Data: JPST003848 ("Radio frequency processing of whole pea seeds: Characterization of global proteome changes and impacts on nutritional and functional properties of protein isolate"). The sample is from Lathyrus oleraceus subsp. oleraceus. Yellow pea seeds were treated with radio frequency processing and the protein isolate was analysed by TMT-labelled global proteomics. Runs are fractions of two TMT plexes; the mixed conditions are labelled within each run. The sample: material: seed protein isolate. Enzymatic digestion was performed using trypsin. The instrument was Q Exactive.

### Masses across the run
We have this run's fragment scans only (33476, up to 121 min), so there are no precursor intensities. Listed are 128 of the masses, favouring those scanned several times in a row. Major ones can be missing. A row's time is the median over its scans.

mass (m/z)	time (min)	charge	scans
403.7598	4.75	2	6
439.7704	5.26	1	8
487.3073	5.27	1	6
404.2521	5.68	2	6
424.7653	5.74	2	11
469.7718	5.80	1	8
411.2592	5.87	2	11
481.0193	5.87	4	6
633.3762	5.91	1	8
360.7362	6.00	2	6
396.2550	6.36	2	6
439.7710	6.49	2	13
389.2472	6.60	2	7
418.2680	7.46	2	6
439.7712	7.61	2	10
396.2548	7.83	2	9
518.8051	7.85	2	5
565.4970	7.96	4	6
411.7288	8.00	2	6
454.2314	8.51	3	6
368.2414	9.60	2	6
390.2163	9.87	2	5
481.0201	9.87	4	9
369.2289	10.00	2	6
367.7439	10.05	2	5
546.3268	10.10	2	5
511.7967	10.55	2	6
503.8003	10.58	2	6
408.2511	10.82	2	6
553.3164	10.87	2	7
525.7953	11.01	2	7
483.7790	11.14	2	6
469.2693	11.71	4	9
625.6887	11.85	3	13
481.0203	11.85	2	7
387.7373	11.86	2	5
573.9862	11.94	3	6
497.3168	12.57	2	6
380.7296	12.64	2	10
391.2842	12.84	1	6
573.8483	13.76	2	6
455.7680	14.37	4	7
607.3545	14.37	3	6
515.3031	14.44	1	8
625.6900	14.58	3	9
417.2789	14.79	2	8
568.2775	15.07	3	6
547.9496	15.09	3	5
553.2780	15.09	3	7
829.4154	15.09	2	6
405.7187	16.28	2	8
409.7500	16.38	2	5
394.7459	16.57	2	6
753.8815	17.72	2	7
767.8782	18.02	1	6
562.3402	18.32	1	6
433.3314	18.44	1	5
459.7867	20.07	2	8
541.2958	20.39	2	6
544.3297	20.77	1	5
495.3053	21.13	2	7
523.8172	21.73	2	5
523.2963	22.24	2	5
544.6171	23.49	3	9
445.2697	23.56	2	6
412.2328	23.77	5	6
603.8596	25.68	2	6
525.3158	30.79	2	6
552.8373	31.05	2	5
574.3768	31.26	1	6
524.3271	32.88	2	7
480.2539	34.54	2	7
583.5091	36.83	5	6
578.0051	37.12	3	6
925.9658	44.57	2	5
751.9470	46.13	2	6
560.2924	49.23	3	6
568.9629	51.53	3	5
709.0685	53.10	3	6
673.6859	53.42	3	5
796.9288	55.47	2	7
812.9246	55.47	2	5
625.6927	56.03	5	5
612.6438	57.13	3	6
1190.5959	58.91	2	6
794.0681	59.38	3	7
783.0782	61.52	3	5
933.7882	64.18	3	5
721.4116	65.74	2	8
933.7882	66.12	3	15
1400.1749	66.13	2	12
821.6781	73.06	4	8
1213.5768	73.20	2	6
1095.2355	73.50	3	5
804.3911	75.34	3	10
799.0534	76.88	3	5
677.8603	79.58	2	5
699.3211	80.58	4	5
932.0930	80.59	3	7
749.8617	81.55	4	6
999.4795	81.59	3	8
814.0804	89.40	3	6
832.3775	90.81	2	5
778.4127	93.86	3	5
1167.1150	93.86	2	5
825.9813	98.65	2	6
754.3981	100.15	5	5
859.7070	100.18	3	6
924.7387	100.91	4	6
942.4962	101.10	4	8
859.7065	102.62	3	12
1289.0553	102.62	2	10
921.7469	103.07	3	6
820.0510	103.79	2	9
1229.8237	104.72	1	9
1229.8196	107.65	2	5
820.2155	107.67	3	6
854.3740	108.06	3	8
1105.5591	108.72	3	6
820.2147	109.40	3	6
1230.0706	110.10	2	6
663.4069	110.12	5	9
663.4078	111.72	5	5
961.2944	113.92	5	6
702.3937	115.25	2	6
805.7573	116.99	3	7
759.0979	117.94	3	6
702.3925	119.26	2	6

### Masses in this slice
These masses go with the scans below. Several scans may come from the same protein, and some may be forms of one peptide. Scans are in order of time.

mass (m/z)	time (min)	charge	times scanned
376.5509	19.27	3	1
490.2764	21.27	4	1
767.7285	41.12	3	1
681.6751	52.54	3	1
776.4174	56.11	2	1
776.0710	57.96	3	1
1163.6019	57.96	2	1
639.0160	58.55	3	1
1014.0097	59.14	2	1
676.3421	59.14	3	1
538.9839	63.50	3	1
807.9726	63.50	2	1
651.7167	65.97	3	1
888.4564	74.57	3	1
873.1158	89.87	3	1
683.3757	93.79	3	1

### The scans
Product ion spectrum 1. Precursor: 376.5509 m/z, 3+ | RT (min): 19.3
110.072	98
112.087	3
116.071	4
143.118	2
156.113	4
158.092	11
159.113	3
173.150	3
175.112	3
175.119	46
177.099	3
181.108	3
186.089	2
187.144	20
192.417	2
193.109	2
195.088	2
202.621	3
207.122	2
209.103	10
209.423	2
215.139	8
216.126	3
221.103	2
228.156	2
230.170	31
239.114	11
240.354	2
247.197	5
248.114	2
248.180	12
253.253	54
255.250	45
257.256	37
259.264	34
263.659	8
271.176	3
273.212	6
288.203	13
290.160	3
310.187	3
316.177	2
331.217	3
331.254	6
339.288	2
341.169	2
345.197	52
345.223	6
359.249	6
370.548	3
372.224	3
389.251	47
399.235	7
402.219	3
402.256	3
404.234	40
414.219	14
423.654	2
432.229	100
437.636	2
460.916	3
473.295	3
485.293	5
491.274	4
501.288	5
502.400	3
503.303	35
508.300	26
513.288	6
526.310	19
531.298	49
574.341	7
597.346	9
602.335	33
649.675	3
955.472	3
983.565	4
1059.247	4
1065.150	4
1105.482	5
Top candidate: [TMT6plex]-DSVAHTLR
ID confidence: very strong
Other candidates: none
Fragment ions:
432.23 b2
110.07 imm. H
345.20 b1
531.30 b3
389.25 y3
175.12 y1
404.23 a2
503.30 a3
602.34 b4
230.17 intact tag
508.30 y4-18
187.14 internal TL-28
526.31 y4
414.22 b2-18
288.20 y2
158.09 y1-17
239.11 internal HT
209.10 internal AH
597.35 y5
263.66 y4(2+)
215.14 internal TL
574.34 a4
513.29 b3-18
271.18 y2-17
181.11 internal AH-28
372.22 y3-17
112.09 imm. R-17
370.55 precursor-18(3+)
221.10 internal HT-18

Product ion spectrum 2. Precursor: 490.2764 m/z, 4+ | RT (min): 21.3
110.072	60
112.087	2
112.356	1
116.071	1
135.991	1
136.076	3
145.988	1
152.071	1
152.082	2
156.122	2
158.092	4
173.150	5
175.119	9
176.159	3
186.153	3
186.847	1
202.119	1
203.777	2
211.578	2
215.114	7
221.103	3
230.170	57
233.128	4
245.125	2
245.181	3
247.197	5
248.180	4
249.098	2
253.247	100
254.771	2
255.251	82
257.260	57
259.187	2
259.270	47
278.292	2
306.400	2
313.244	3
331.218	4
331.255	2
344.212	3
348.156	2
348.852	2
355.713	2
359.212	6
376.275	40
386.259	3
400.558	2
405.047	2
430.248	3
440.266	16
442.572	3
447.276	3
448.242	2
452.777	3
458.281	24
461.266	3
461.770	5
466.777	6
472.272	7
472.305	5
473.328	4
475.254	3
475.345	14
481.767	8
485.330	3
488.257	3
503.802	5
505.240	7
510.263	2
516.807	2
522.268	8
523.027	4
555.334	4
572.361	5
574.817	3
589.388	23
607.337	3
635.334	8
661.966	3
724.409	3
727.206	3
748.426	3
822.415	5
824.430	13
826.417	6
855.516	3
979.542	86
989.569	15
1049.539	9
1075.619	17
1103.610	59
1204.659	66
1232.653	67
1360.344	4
Top candidate: [TMT6plex]-EESK[TMT6plex]GNEHNVK[TMT6plex]
ID confidence: strong
Other candidates: none
Fragment ions:
1232.65 b7
1204.66 a7
110.07 imm. H
1103.61 b6
230.17 intact tag
376.28 y1
589.39 y3
1075.62 a6
989.57 b5
475.35 y2
359.21 b1
466.78 b4(2+)
572.36 y3-17
331.22 a1
488.26 b2

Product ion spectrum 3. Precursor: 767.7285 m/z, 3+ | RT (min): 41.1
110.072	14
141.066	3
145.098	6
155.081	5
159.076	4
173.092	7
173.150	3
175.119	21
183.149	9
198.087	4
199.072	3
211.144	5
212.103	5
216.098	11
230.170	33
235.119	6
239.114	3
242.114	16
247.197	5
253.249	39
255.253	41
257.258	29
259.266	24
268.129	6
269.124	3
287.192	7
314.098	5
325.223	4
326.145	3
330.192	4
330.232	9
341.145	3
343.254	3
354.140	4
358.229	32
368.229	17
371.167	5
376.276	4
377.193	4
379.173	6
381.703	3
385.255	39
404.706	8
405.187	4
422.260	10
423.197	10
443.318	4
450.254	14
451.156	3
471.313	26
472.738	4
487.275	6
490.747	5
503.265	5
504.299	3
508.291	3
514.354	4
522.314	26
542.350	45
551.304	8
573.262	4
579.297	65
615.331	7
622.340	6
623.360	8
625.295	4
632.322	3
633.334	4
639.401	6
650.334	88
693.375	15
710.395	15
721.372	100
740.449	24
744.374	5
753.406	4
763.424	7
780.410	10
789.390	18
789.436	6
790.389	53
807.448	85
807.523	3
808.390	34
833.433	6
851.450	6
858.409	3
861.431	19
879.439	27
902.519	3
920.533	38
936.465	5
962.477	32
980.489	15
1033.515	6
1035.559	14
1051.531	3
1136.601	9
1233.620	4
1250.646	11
Top candidate: [TMT6plex]-GYEAASATANTDLPSTHPIR
ID confidence: very strong
Other candidates: none
Fragment ions:
721.37 b5
650.33 b4
807.45 y7
579.30 b3
790.39 b6-18
385.26 y3
920.53 y8
230.17 intact tag
962.48 b8-18
879.44 b7
522.31 y4
175.12 y1
861.43 b7-18
368.23 y3-17
980.49 b8
710.40 y6
693.38 a5
1035.56 y9
450.25 b2
110.07 imm. H
216.10 internal NT
1250.65 y11
422.26 a2
423.20 internal PSTH
1136.60 y10
183.15 internal LP-28
551.30 a3
623.36 y5
287.19 b1
173.09 internal AT
851.45 a7
789.44 y7-18
622.34 a4
145.10 internal AT-28
1033.52 b9-18
235.12 internal HP
211.14 internal LP
155.08 internal AT-18
159.08 internal AS
198.09 internal NT-18
1233.62 y11-17
633.33 internal PSTHPI
239.11 internal TH
141.07 internal AS-18
632.32 b4-18
1051.53 b9
326.15 internal STH
902.52 y8-18

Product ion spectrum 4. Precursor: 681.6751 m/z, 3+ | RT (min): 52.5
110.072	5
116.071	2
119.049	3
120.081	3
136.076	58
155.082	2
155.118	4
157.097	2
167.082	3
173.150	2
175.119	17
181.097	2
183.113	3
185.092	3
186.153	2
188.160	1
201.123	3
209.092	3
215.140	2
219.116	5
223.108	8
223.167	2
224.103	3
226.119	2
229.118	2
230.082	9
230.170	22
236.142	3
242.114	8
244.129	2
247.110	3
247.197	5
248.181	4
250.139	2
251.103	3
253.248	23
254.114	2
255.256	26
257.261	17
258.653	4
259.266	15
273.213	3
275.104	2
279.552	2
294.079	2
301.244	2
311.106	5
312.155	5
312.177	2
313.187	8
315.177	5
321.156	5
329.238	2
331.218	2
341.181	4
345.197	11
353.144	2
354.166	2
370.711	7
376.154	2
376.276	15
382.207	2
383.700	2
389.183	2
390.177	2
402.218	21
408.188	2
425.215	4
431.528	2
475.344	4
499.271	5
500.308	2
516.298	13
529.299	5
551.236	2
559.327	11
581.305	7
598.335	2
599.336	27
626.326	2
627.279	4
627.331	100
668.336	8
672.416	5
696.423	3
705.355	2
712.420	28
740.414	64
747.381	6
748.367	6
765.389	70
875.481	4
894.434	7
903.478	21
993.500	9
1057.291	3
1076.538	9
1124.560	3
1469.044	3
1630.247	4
Top candidate: [TMT6plex]-DGPQLYM[Oxidation]VEPSGVSYR
ID confidence: very strong
Other candidates: none
Fragment ions:
627.33 b4
765.39 y7
740.41 b5
136.08 imm. Y
712.42 a5
599.34 a4
230.17 intact tag
402.22 b2
903.48 b6
175.12 y1
345.20 b1
1076.54 y10-64
993.50 y9
223.11 internal SY-28
668.34 y6
242.11 internal PSG
581.31 y5
894.43 y8
747.38 y7-18
748.37 y7-17
499.27 b3
311.11 internal YM[Oxidation]
219.12 internal M[Oxidation]V-28
321.16 y2-17
341.18 internal PSGV
875.48 a6
425.22 y3
201.12 internal VE-28
247.11 internal M[Oxidation]V
167.08 internal PS-18
185.09 internal PS
251.10 internal SY
224.10 internal PSG-18
376.15 internal M[Oxidation]VE
155.08 internal GP
244.13 internal SGV
226.12 internal PQ
408.19 y3-17
229.12 internal VE
157.10 internal GV

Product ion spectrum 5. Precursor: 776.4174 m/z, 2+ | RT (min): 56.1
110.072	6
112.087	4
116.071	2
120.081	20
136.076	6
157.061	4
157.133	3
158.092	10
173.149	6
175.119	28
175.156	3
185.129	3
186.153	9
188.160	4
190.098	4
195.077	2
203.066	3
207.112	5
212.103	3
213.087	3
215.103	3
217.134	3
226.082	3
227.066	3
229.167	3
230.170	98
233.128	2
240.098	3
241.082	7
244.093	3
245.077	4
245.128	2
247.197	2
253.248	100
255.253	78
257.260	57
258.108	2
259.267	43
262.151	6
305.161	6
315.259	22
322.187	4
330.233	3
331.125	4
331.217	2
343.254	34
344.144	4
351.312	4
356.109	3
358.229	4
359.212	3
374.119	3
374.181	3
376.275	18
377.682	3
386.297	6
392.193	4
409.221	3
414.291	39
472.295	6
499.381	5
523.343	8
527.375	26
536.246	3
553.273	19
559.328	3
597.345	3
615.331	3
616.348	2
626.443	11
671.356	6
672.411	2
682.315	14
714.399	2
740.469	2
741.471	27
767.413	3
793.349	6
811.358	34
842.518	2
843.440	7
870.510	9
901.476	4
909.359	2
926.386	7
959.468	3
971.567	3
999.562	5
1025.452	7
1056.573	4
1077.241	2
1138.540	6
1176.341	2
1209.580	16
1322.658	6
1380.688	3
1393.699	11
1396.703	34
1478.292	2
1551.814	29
Top candidate: [TMT6plex]-LAIVDEEGSSFR
ID confidence: very strong
Other candidates: none
Fragment ions:
230.17 intact tag
414.29 b2
811.36 y7
343.25 b1
1551.81 precursor
175.12 y1
741.47 b5
527.38 b3
315.26 a1
120.08 imm. F
553.27 y5
1209.58 y11
682.32 y6
626.44 b4
158.09 y1-17
870.51 b6
1025.45 y9
926.39 y8
305.16 y2-17
793.35 y7-18
1138.54 y10
386.30 a2
499.38 a3
999.56 b7
1056.57 b8
322.19 y2
112.09 imm. R-17
392.19 y3-17
344.14 internal VDE
767.41 precursor-18(2+)
536.25 y5-17
356.11 internal DEE-18
409.22 y3
971.57 a7
374.12 internal DEE
842.52 a6
909.36 y8-17

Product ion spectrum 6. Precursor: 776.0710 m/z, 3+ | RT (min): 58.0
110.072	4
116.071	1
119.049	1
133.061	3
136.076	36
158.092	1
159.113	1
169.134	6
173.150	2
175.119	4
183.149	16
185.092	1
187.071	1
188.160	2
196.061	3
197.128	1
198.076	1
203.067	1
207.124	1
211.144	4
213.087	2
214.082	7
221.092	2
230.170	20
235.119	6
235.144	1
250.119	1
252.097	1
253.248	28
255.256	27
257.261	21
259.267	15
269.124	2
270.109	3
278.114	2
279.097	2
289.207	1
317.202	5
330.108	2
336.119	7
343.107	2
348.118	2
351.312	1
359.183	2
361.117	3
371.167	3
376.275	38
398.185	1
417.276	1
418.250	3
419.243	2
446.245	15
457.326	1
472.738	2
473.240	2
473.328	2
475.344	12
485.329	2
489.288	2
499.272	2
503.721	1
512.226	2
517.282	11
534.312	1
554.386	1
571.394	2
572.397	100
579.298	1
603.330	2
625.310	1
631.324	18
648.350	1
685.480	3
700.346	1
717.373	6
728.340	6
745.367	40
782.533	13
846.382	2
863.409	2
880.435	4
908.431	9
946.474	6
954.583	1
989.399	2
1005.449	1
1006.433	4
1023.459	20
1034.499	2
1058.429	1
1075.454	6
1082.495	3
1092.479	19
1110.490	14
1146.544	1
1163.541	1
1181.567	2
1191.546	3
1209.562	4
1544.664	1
Top candidate: [TMT6plex]-SEANNYDSVYGDPIPVK[TMT6plex]
ID confidence: very strong
Other candidates: none
Fragment ions:
572.40 y3
745.37 b5
376.28 y1
136.08 imm. Y
230.17 intact tag
1023.46 b7
1092.48 b8-18
631.32 b4
183.15 internal PI-28
446.25 b2
1110.49 b8
782.53 y5
475.34 y2
517.28 b3
908.43 b6
336.12 internal YGD
728.34 b5-17
717.37 a5
169.13 internal PV-28
317.20 b1
880.44 a6
211.14 internal PI
1209.56 b9
1006.43 b7-17
685.48 y4
418.25 a2
1191.55 b9-18
1082.50 a8
270.11 internal GDP
603.33 a4
1181.57 a9
489.29 a3
499.27 b3-18
213.09 internal DP
279.10 internal YD
221.09 internal YG
278.11 internal NY
954.58 y7
197.13 internal PV
203.07 internal DS
289.21 a1
1544.66 b12
185.09 internal DP-28
250.12 internal NY-28
554.39 y3-18
1005.45 b7-18

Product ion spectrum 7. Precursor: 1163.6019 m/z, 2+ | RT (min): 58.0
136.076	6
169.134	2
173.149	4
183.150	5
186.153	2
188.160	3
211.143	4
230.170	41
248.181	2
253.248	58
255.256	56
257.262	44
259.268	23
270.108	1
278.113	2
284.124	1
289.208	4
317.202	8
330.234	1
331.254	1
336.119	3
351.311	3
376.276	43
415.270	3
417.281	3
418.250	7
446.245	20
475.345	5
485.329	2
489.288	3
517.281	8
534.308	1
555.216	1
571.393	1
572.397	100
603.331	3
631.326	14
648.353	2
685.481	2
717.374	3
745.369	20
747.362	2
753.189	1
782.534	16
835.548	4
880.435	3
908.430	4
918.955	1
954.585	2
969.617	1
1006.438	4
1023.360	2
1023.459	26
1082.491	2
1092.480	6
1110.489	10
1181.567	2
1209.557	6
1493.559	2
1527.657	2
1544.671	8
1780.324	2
The same neutral mass as scan 6, in a different charge state and at about the same time. Shared peaks include scan 6's b9, b12, y1, y2, y3, y4, y5 and y7.
Top candidate: [TMT6plex]-SEANNYDSVYGDPIPVK[TMT6plex]
ID confidence: very strong
Other candidates: none
Fragment ions:
572.40 y3
376.28 y1
230.17 intact tag
1023.46 b7
446.25 b2
745.37 b5
782.53 y5
631.33 b4
1110.49 b8
1544.67 b12
517.28 b3
317.20 b1
418.25 a2
136.08 imm. Y
1092.48 b8-18
1209.56 b9
183.15 internal PI-28
475.35 y2
908.43 b6
211.14 internal PI
289.21 a1
1006.44 b7-17
336.12 internal YGD
717.37 a5
489.29 a3
880.44 a6
603.33 a4
1082.49 a8
685.48 y4
1181.57 a9
1527.66 b12-17
278.11 internal NY
954.59 y7
270.11 internal GDP

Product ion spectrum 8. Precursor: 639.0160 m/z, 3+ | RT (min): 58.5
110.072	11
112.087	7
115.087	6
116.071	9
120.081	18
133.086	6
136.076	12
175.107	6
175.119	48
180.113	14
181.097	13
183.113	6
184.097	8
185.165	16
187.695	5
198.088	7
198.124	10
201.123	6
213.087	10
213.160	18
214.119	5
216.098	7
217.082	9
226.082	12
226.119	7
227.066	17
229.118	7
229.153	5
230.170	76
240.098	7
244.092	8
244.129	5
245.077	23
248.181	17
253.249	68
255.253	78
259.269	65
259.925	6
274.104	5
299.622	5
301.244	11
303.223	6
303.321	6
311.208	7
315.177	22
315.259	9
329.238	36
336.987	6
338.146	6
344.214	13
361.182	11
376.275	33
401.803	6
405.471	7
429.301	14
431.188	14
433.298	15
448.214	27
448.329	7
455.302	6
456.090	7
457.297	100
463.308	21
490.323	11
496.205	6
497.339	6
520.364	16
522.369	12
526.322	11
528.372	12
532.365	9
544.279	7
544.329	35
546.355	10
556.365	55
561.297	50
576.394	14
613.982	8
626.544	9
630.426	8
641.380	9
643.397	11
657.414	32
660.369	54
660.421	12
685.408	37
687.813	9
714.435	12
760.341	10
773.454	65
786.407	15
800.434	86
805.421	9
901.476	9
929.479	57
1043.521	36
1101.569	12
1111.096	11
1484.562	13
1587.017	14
Top candidate: [TMT6plex]-VQVEDENVLVISGER
ID confidence: very strong
Other candidates: none
Fragment ions:
457.30 b2
800.43 b5
230.17 intact tag
773.45 y7
929.48 b6
556.37 b3
660.37 y6
561.30 y5
175.12 y1
685.41 b4
1043.52 b7
329.24 b1
657.41 a4
448.21 y4
431.19 y4-17
429.30 a2
181.10 y3(2+)
528.37 a3
301.24 a1
361.18 y3
216.10 y4-17(2+)
112.09 imm. R-17
544.28 y5-17
274.10 internal SGE

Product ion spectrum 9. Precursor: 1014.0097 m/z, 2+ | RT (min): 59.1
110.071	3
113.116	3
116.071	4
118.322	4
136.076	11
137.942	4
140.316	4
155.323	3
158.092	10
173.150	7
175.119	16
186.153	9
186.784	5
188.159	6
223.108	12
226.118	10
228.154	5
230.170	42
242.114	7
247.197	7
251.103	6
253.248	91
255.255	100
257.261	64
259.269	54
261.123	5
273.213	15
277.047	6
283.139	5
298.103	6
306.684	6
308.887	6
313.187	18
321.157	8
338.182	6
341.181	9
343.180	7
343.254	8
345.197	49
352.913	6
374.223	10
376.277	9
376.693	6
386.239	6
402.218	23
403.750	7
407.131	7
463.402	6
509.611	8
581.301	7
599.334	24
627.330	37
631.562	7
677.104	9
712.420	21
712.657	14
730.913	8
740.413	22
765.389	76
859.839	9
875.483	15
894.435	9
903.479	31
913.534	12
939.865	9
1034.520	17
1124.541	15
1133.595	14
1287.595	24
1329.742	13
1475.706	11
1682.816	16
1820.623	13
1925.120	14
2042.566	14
Compared with scan 4, the neutral mass is about 16.00 Da lighter. Recurring here: scan 4's b2, b4, b5, b6, y1, y5, y7 and y8.
Top candidate: [TMT6plex]-DGPQLYMVEPSGVSYR
ID confidence: very strong
Other candidates: none
Fragment ions:
765.39 y7
345.20 b1
230.17 intact tag
627.33 b4
903.48 b6
1287.60 y11
599.33 a4
402.22 b2
740.41 b5
712.42 a5
1034.52 b7
1682.82 y15
175.12 y1
875.48 a6
1124.54 y10
1133.60 b8
136.08 imm. Y
374.22 a2
158.09 y1-17
341.18 internal PSGV
894.44 y8
321.16 y2-17
242.11 internal PSG
581.30 y5
338.18 y2
283.14 internal GPQ

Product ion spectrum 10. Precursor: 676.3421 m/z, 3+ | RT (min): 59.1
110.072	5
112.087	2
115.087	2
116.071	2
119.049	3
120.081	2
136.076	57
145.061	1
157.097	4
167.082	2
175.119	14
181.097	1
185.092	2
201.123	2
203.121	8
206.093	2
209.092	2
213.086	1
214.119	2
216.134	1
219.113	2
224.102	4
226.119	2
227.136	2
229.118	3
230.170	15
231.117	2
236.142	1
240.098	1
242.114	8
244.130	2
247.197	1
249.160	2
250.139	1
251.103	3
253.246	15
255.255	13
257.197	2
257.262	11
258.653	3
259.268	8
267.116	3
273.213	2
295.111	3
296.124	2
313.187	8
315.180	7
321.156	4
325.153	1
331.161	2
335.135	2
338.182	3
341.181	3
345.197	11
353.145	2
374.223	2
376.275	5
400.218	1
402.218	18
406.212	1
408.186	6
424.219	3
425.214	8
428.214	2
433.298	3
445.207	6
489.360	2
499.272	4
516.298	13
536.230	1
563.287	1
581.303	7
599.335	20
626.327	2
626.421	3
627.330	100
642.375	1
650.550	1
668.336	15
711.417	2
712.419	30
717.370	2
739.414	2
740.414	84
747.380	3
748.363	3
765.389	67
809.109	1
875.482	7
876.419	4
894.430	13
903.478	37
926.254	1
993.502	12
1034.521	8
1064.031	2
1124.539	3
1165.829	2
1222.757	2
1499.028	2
The same neutral mass as scan 9, at another charge and at about the same time. The peaks in common include that scan's b6, b7, y1, y2, y5, y7, y8 and y10.
Top candidate: [TMT6plex]-DGPQLYMVEPSGVSYR
ID confidence: very strong
Other candidates: none
Fragment ions:
627.33 b4
740.41 b5
765.39 y7
136.08 imm. Y
903.48 b6
712.42 a5
599.34 a4
402.22 b2
230.17 intact tag
668.34 y6
175.12 y1
894.43 y8
993.50 y9
345.20 b1
203.12 internal MV-28
1034.52 b7
242.11 internal PSG
425.21 y3
581.30 y5
875.48 a6
408.19 y3-17
499.27 b3
321.16 y2-17
876.42 y8-18
224.10 internal PSG-18
157.10 internal GV
1124.54 y10
295.11 internal YM
341.18 internal PSGV
747.38 y7-18
748.36 y7-17
267.12 internal YM-28
251.10 internal SY
229.12 internal VE
338.18 y2
185.09 internal PS
428.21 internal PSGVS
226.12 internal PQ
244.13 internal SGV
201.12 internal VE-28
167.08 internal PS-18
231.12 internal MV
374.22 a2
331.16 internal SGVS
112.09 imm. R-17
145.06 internal SG

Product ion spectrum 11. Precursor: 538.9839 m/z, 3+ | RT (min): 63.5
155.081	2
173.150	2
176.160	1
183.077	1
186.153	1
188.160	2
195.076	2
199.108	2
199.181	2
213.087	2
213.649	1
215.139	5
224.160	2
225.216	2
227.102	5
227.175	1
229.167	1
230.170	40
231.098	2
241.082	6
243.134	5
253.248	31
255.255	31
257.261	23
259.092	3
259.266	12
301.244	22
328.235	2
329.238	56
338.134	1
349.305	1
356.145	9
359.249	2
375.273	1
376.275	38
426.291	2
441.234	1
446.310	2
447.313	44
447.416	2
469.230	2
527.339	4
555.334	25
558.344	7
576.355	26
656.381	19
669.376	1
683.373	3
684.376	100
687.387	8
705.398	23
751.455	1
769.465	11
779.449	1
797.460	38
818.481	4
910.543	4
Top candidate: [TMT6plex]-VPEELLEEAK[TMT6plex]
ID confidence: very strong
Other candidates: none
Fragment ions:
684.38 b4
329.24 b1
447.31 y2
230.17 intact tag
797.46 b5
376.28 y1
576.36 y3
555.33 b3
705.40 y4
301.24 a1
656.38 a4
769.47 a5
356.15 internal PEE
687.39 y4-18
558.34 y3-18
241.08 internal EE-18
227.10 internal PE
243.13 internal EL
215.14 internal EL-28
527.34 a3
910.54 b6
818.48 y5
259.09 internal EE
224.16 y2(2+)
199.18 internal LL-28
199.11 internal PE-28
469.23 internal PEEL
426.29 b2
231.10 internal EE-28
359.25 y1-17
779.45 b5-18
338.13 internal PEE-18
227.18 internal LL

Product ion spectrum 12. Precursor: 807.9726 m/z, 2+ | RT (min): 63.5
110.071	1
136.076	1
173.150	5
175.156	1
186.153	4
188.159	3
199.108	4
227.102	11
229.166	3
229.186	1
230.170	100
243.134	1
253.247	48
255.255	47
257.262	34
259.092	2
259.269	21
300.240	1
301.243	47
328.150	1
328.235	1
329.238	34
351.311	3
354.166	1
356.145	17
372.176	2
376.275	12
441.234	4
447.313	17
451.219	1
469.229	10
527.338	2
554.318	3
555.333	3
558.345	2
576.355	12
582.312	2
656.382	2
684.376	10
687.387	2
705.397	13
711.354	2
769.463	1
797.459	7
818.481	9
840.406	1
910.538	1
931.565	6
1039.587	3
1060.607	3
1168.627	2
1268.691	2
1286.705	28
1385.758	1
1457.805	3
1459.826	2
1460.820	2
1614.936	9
The same neutral mass as scan 11, in a different charge state and at about the same time. The peaks in common include that scan's b4, b5, b6, y1, y2, y3, y4 and y5.
Top candidate: [TMT6plex]-VPEELLEEAK[TMT6plex]
ID confidence: very strong
Other candidates: none
Fragment ions:
230.17 intact tag
301.24 a1
329.24 b1
1286.71 y9
356.15 internal PEE
447.31 y2
705.40 y4
376.28 y1
576.36 y3
469.23 internal PEEL
684.38 b4
1614.94 precursor
818.48 y5
797.46 b5
931.57 y6
1039.59 b7
1060.61 y7
555.33 b3
558.35 y3-18
687.39 y4-18
1168.63 b8
372.18 internal EEL
656.38 a4
582.31 internal PEELL
711.35 internal PEELLE
1268.69 y9-18
527.34 a3
769.46 a5
910.54 b6
354.17 internal EEL-18

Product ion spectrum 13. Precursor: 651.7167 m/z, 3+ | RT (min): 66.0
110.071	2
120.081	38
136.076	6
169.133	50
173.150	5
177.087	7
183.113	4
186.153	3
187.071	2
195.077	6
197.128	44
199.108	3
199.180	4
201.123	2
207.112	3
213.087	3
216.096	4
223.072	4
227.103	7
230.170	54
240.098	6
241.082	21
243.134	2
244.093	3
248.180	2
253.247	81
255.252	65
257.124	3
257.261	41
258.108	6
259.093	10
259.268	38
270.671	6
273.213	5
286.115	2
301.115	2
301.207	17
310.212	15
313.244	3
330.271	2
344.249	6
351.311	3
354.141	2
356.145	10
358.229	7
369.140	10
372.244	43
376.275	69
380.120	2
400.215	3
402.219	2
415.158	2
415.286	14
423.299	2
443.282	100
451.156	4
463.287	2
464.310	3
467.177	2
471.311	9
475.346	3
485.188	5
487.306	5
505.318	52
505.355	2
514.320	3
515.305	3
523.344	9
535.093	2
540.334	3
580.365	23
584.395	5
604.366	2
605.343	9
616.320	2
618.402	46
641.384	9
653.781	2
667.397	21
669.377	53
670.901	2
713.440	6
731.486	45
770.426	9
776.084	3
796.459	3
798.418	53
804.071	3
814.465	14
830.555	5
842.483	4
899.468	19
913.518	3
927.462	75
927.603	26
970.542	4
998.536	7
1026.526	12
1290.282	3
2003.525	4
Top candidate: [TMT6plex]-AAAPEEEVPVLLEK[TMT6plex]
ID confidence: very strong
Other candidates: none
Fragment ions:
443.28 b3
927.46 b7
376.28 y1
230.17 intact tag
669.38 b5
798.42 b6
505.32 y2
169.13 internal VP-28
618.40 y3
731.49 y4
197.13 internal VP
372.24 b2
927.60 y6
241.08 internal EE-18
899.47 a7
301.21 b1
310.21 internal PVL
415.29 a3
1026.53 b8
259.09 internal EE
356.15 internal PEE
770.43 a6
641.38 a5
227.10 internal PE
998.54 a8
344.25 a2
485.19 internal PEEE
830.56 y5
487.31 y2-18
273.21 a1
199.11 internal PE-28
540.33 b4
464.31 y6(2+)
423.30 internal PVLL
243.13 internal LE

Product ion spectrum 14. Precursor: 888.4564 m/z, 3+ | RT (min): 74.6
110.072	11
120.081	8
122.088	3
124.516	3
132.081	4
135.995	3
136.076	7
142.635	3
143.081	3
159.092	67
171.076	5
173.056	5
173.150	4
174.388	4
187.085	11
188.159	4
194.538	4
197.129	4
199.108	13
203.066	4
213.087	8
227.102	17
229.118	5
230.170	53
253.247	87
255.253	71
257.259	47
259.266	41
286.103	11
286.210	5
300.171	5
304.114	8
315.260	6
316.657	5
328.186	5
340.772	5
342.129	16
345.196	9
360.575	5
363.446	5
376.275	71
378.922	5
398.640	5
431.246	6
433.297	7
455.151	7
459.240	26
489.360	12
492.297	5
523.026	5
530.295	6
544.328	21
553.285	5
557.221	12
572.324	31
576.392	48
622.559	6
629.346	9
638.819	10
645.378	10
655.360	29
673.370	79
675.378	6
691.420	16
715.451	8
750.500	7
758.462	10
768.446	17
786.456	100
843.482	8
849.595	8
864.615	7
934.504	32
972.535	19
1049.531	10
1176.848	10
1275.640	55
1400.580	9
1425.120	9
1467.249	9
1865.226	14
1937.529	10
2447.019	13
Top candidate: [TMT6plex]-DNLTLWTSDLPEDGGEDSIK[TMT6plex]
ID confidence: very strong
Other candidates: none
Fragment ions:
786.46 b5
673.37 b4
376.28 y1
159.09 imm. W
1275.64 b9
230.17 intact tag
576.39 y3
934.50 y7
572.32 b3
655.36 b4-18
459.24 b2
544.33 a3
972.54 b6
227.10 internal PE
768.45 b5-18
342.13 internal PED
691.42 y4
199.11 internal PE-28
489.36 y2
286.10 internal TSD-18
1049.53 y8
645.38 a4
758.46 a5
345.20 b1
304.11 internal TSD
431.25 a2
300.17 internal LW
173.06 internal DG
229.12 internal DL
203.07 internal SD

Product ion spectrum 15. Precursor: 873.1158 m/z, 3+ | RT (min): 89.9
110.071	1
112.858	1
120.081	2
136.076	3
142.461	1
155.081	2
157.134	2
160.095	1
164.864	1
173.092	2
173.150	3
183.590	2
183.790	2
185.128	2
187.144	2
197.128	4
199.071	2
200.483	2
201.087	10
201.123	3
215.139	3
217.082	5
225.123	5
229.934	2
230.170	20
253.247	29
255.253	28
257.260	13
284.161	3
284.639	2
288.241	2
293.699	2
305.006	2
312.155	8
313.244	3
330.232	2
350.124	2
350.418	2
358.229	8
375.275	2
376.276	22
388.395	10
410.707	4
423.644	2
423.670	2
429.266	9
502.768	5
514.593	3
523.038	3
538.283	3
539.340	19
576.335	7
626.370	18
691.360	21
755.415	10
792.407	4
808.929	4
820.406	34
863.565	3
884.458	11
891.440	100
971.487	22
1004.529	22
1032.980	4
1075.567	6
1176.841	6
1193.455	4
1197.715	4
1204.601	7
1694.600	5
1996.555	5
Top candidate: [TMT6plex]-QAFDEAIAELDTLSEESYK[TMT6plex]
ID confidence: very strong
Other candidates: none
Fragment ions:
891.44 b6
820.41 b5
971.49 y6
376.28 y1
1004.53 b7
691.36 b4
230.17 intact tag
539.34 y2
626.37 y3
884.46 y5
755.42 y4
201.09 internal EA
429.27 b2
358.23 b1
576.34 b3
1204.60 b9
1075.57 b8
217.08 internal DT
792.41 a5
197.13 internal TL-18
215.14 internal TL
136.08 imm. Y
201.12 internal LS
187.14 internal TL-28
330.23 a1
173.09 internal EA-28
185.13 internal AI
199.07 internal DT-18
120.08 imm. F
157.13 internal AI-28

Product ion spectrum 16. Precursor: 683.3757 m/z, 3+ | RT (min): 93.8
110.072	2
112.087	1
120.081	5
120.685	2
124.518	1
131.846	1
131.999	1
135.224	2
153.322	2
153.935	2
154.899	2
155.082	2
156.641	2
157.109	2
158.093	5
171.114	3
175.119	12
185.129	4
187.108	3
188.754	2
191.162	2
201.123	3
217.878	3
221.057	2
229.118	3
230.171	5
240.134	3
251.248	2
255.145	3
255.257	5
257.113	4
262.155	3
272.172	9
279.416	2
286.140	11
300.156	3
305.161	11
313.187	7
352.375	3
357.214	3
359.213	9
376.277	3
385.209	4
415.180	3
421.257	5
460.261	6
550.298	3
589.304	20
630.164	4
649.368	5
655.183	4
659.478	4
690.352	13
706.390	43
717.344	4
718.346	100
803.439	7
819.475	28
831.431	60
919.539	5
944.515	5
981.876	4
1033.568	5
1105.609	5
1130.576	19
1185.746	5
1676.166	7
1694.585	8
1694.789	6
Top candidate: [TMT6plex]-ETEEIIADVLGVEVFR
ID confidence: very strong
Other candidates: none
Fragment ions:
718.35 b4
831.43 b5
706.39 y6
819.48 y7
589.30 b3
1130.58 b8
690.35 a4
175.12 y1
305.16 y2-17
286.14 internal ADV
359.21 b1
803.44 a5
460.26 b2
120.08 imm. F
1033.57 y9
158.09 y1-17
944.52 b6
421.26 y3
649.37 y5
230.17 intact tag
385.21 internal DVLG
185.13 internal IA
550.30 y4
171.11 internal LG
201.12 internal VE-28
229.12 internal VE
300.16 internal IAD
157.11 y1-18
112.09 imm. R-17

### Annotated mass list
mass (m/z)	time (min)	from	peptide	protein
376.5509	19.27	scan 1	[TMT6plex]-DSVAHTLR	Soyasaponin III rhamnosyltransferase (A0A9D5H1C9)
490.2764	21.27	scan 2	[TMT6plex]-EESK[TMT6plex]GNEHNVK[TMT6plex]	Growth-regulating factor 12 (A0A9D4YDV1)
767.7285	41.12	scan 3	[TMT6plex]-GYEAASATANTDLPSTHPIR	Growth-regulating factor 12 (A0A9D4YDV1)
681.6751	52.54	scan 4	[TMT6plex]-DGPQLYM[Oxidation]VEPSGVSYR	Proteasome subunit alpha type (A0A9D5BHA0)
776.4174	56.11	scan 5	[TMT6plex]-LAIVDEEGSSFR	Soyasaponin III rhamnosyltransferase (A0A9D5H1C9)
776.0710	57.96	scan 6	[TMT6plex]-SEANNYDSVYGDPIPVK[TMT6plex]	Proteasome subunit alpha type (A0A9D5BHA0)
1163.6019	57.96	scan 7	[TMT6plex]-SEANNYDSVYGDPIPVK[TMT6plex]	Proteasome subunit alpha type (A0A9D5BHA0)
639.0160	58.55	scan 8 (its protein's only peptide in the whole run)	[TMT6plex]-VQVEDENVLVISGER	SHSP domain-containing protein (A0A9D4W3E6) (rests on one peptide)
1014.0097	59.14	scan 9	[TMT6plex]-DGPQLYMVEPSGVSYR	Proteasome subunit alpha type (A0A9D5BHA0)
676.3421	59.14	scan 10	[TMT6plex]-DGPQLYMVEPSGVSYR	Proteasome subunit alpha type (A0A9D5BHA0)
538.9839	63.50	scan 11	[TMT6plex]-VPEELLEEAK[TMT6plex]	Proteasome subunit alpha type (A0A9D5BHA0)
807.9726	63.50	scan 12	[TMT6plex]-VPEELLEEAK[TMT6plex]	Proteasome subunit alpha type (A0A9D5BHA0)
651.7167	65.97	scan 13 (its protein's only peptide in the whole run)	[TMT6plex]-AAAPEEEVPVLLEK[TMT6plex]	C2H2-type domain-containing protein (A0A9D4YMH2) (rests on one peptide)
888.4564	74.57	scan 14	[TMT6plex]-DNLTLWTSDLPEDGGEDSIK[TMT6plex]	Growth-regulating factor 12 (A0A9D4YDV1)
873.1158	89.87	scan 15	[TMT6plex]-QAFDEAIAELDTLSEESYK[TMT6plex]	Growth-regulating factor 12 (A0A9D4YDV1)
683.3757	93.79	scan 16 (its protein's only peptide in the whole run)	[TMT6plex]-ETEEIIADVLGVEVFR	EIF6 (rests on one peptide)

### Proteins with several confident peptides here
- Scans 1 and 5: 2 peptides of Soyasaponin III rhamnosyltransferase (KIW84_015765, A0A9D5H1C9). These scans cover residues 423-442 of its 481 residues.
- Scans 2, 3, 14 and 15: 4 peptides of Growth-regulating factor 12 (KIW84_023781, A0A9D4YDV1). These scans cover residues 73-83, 154-173, 200-218 and 229-248 of its 259 residues.
- Scans 4, 6, 7, 9, 10, 11 and 12: 3 peptides of Proteasome subunit alpha type (KIW84_012258, A0A9D5BHA0). These scans cover residues 117-133, 167-182 and 250-259 of its 272 residues.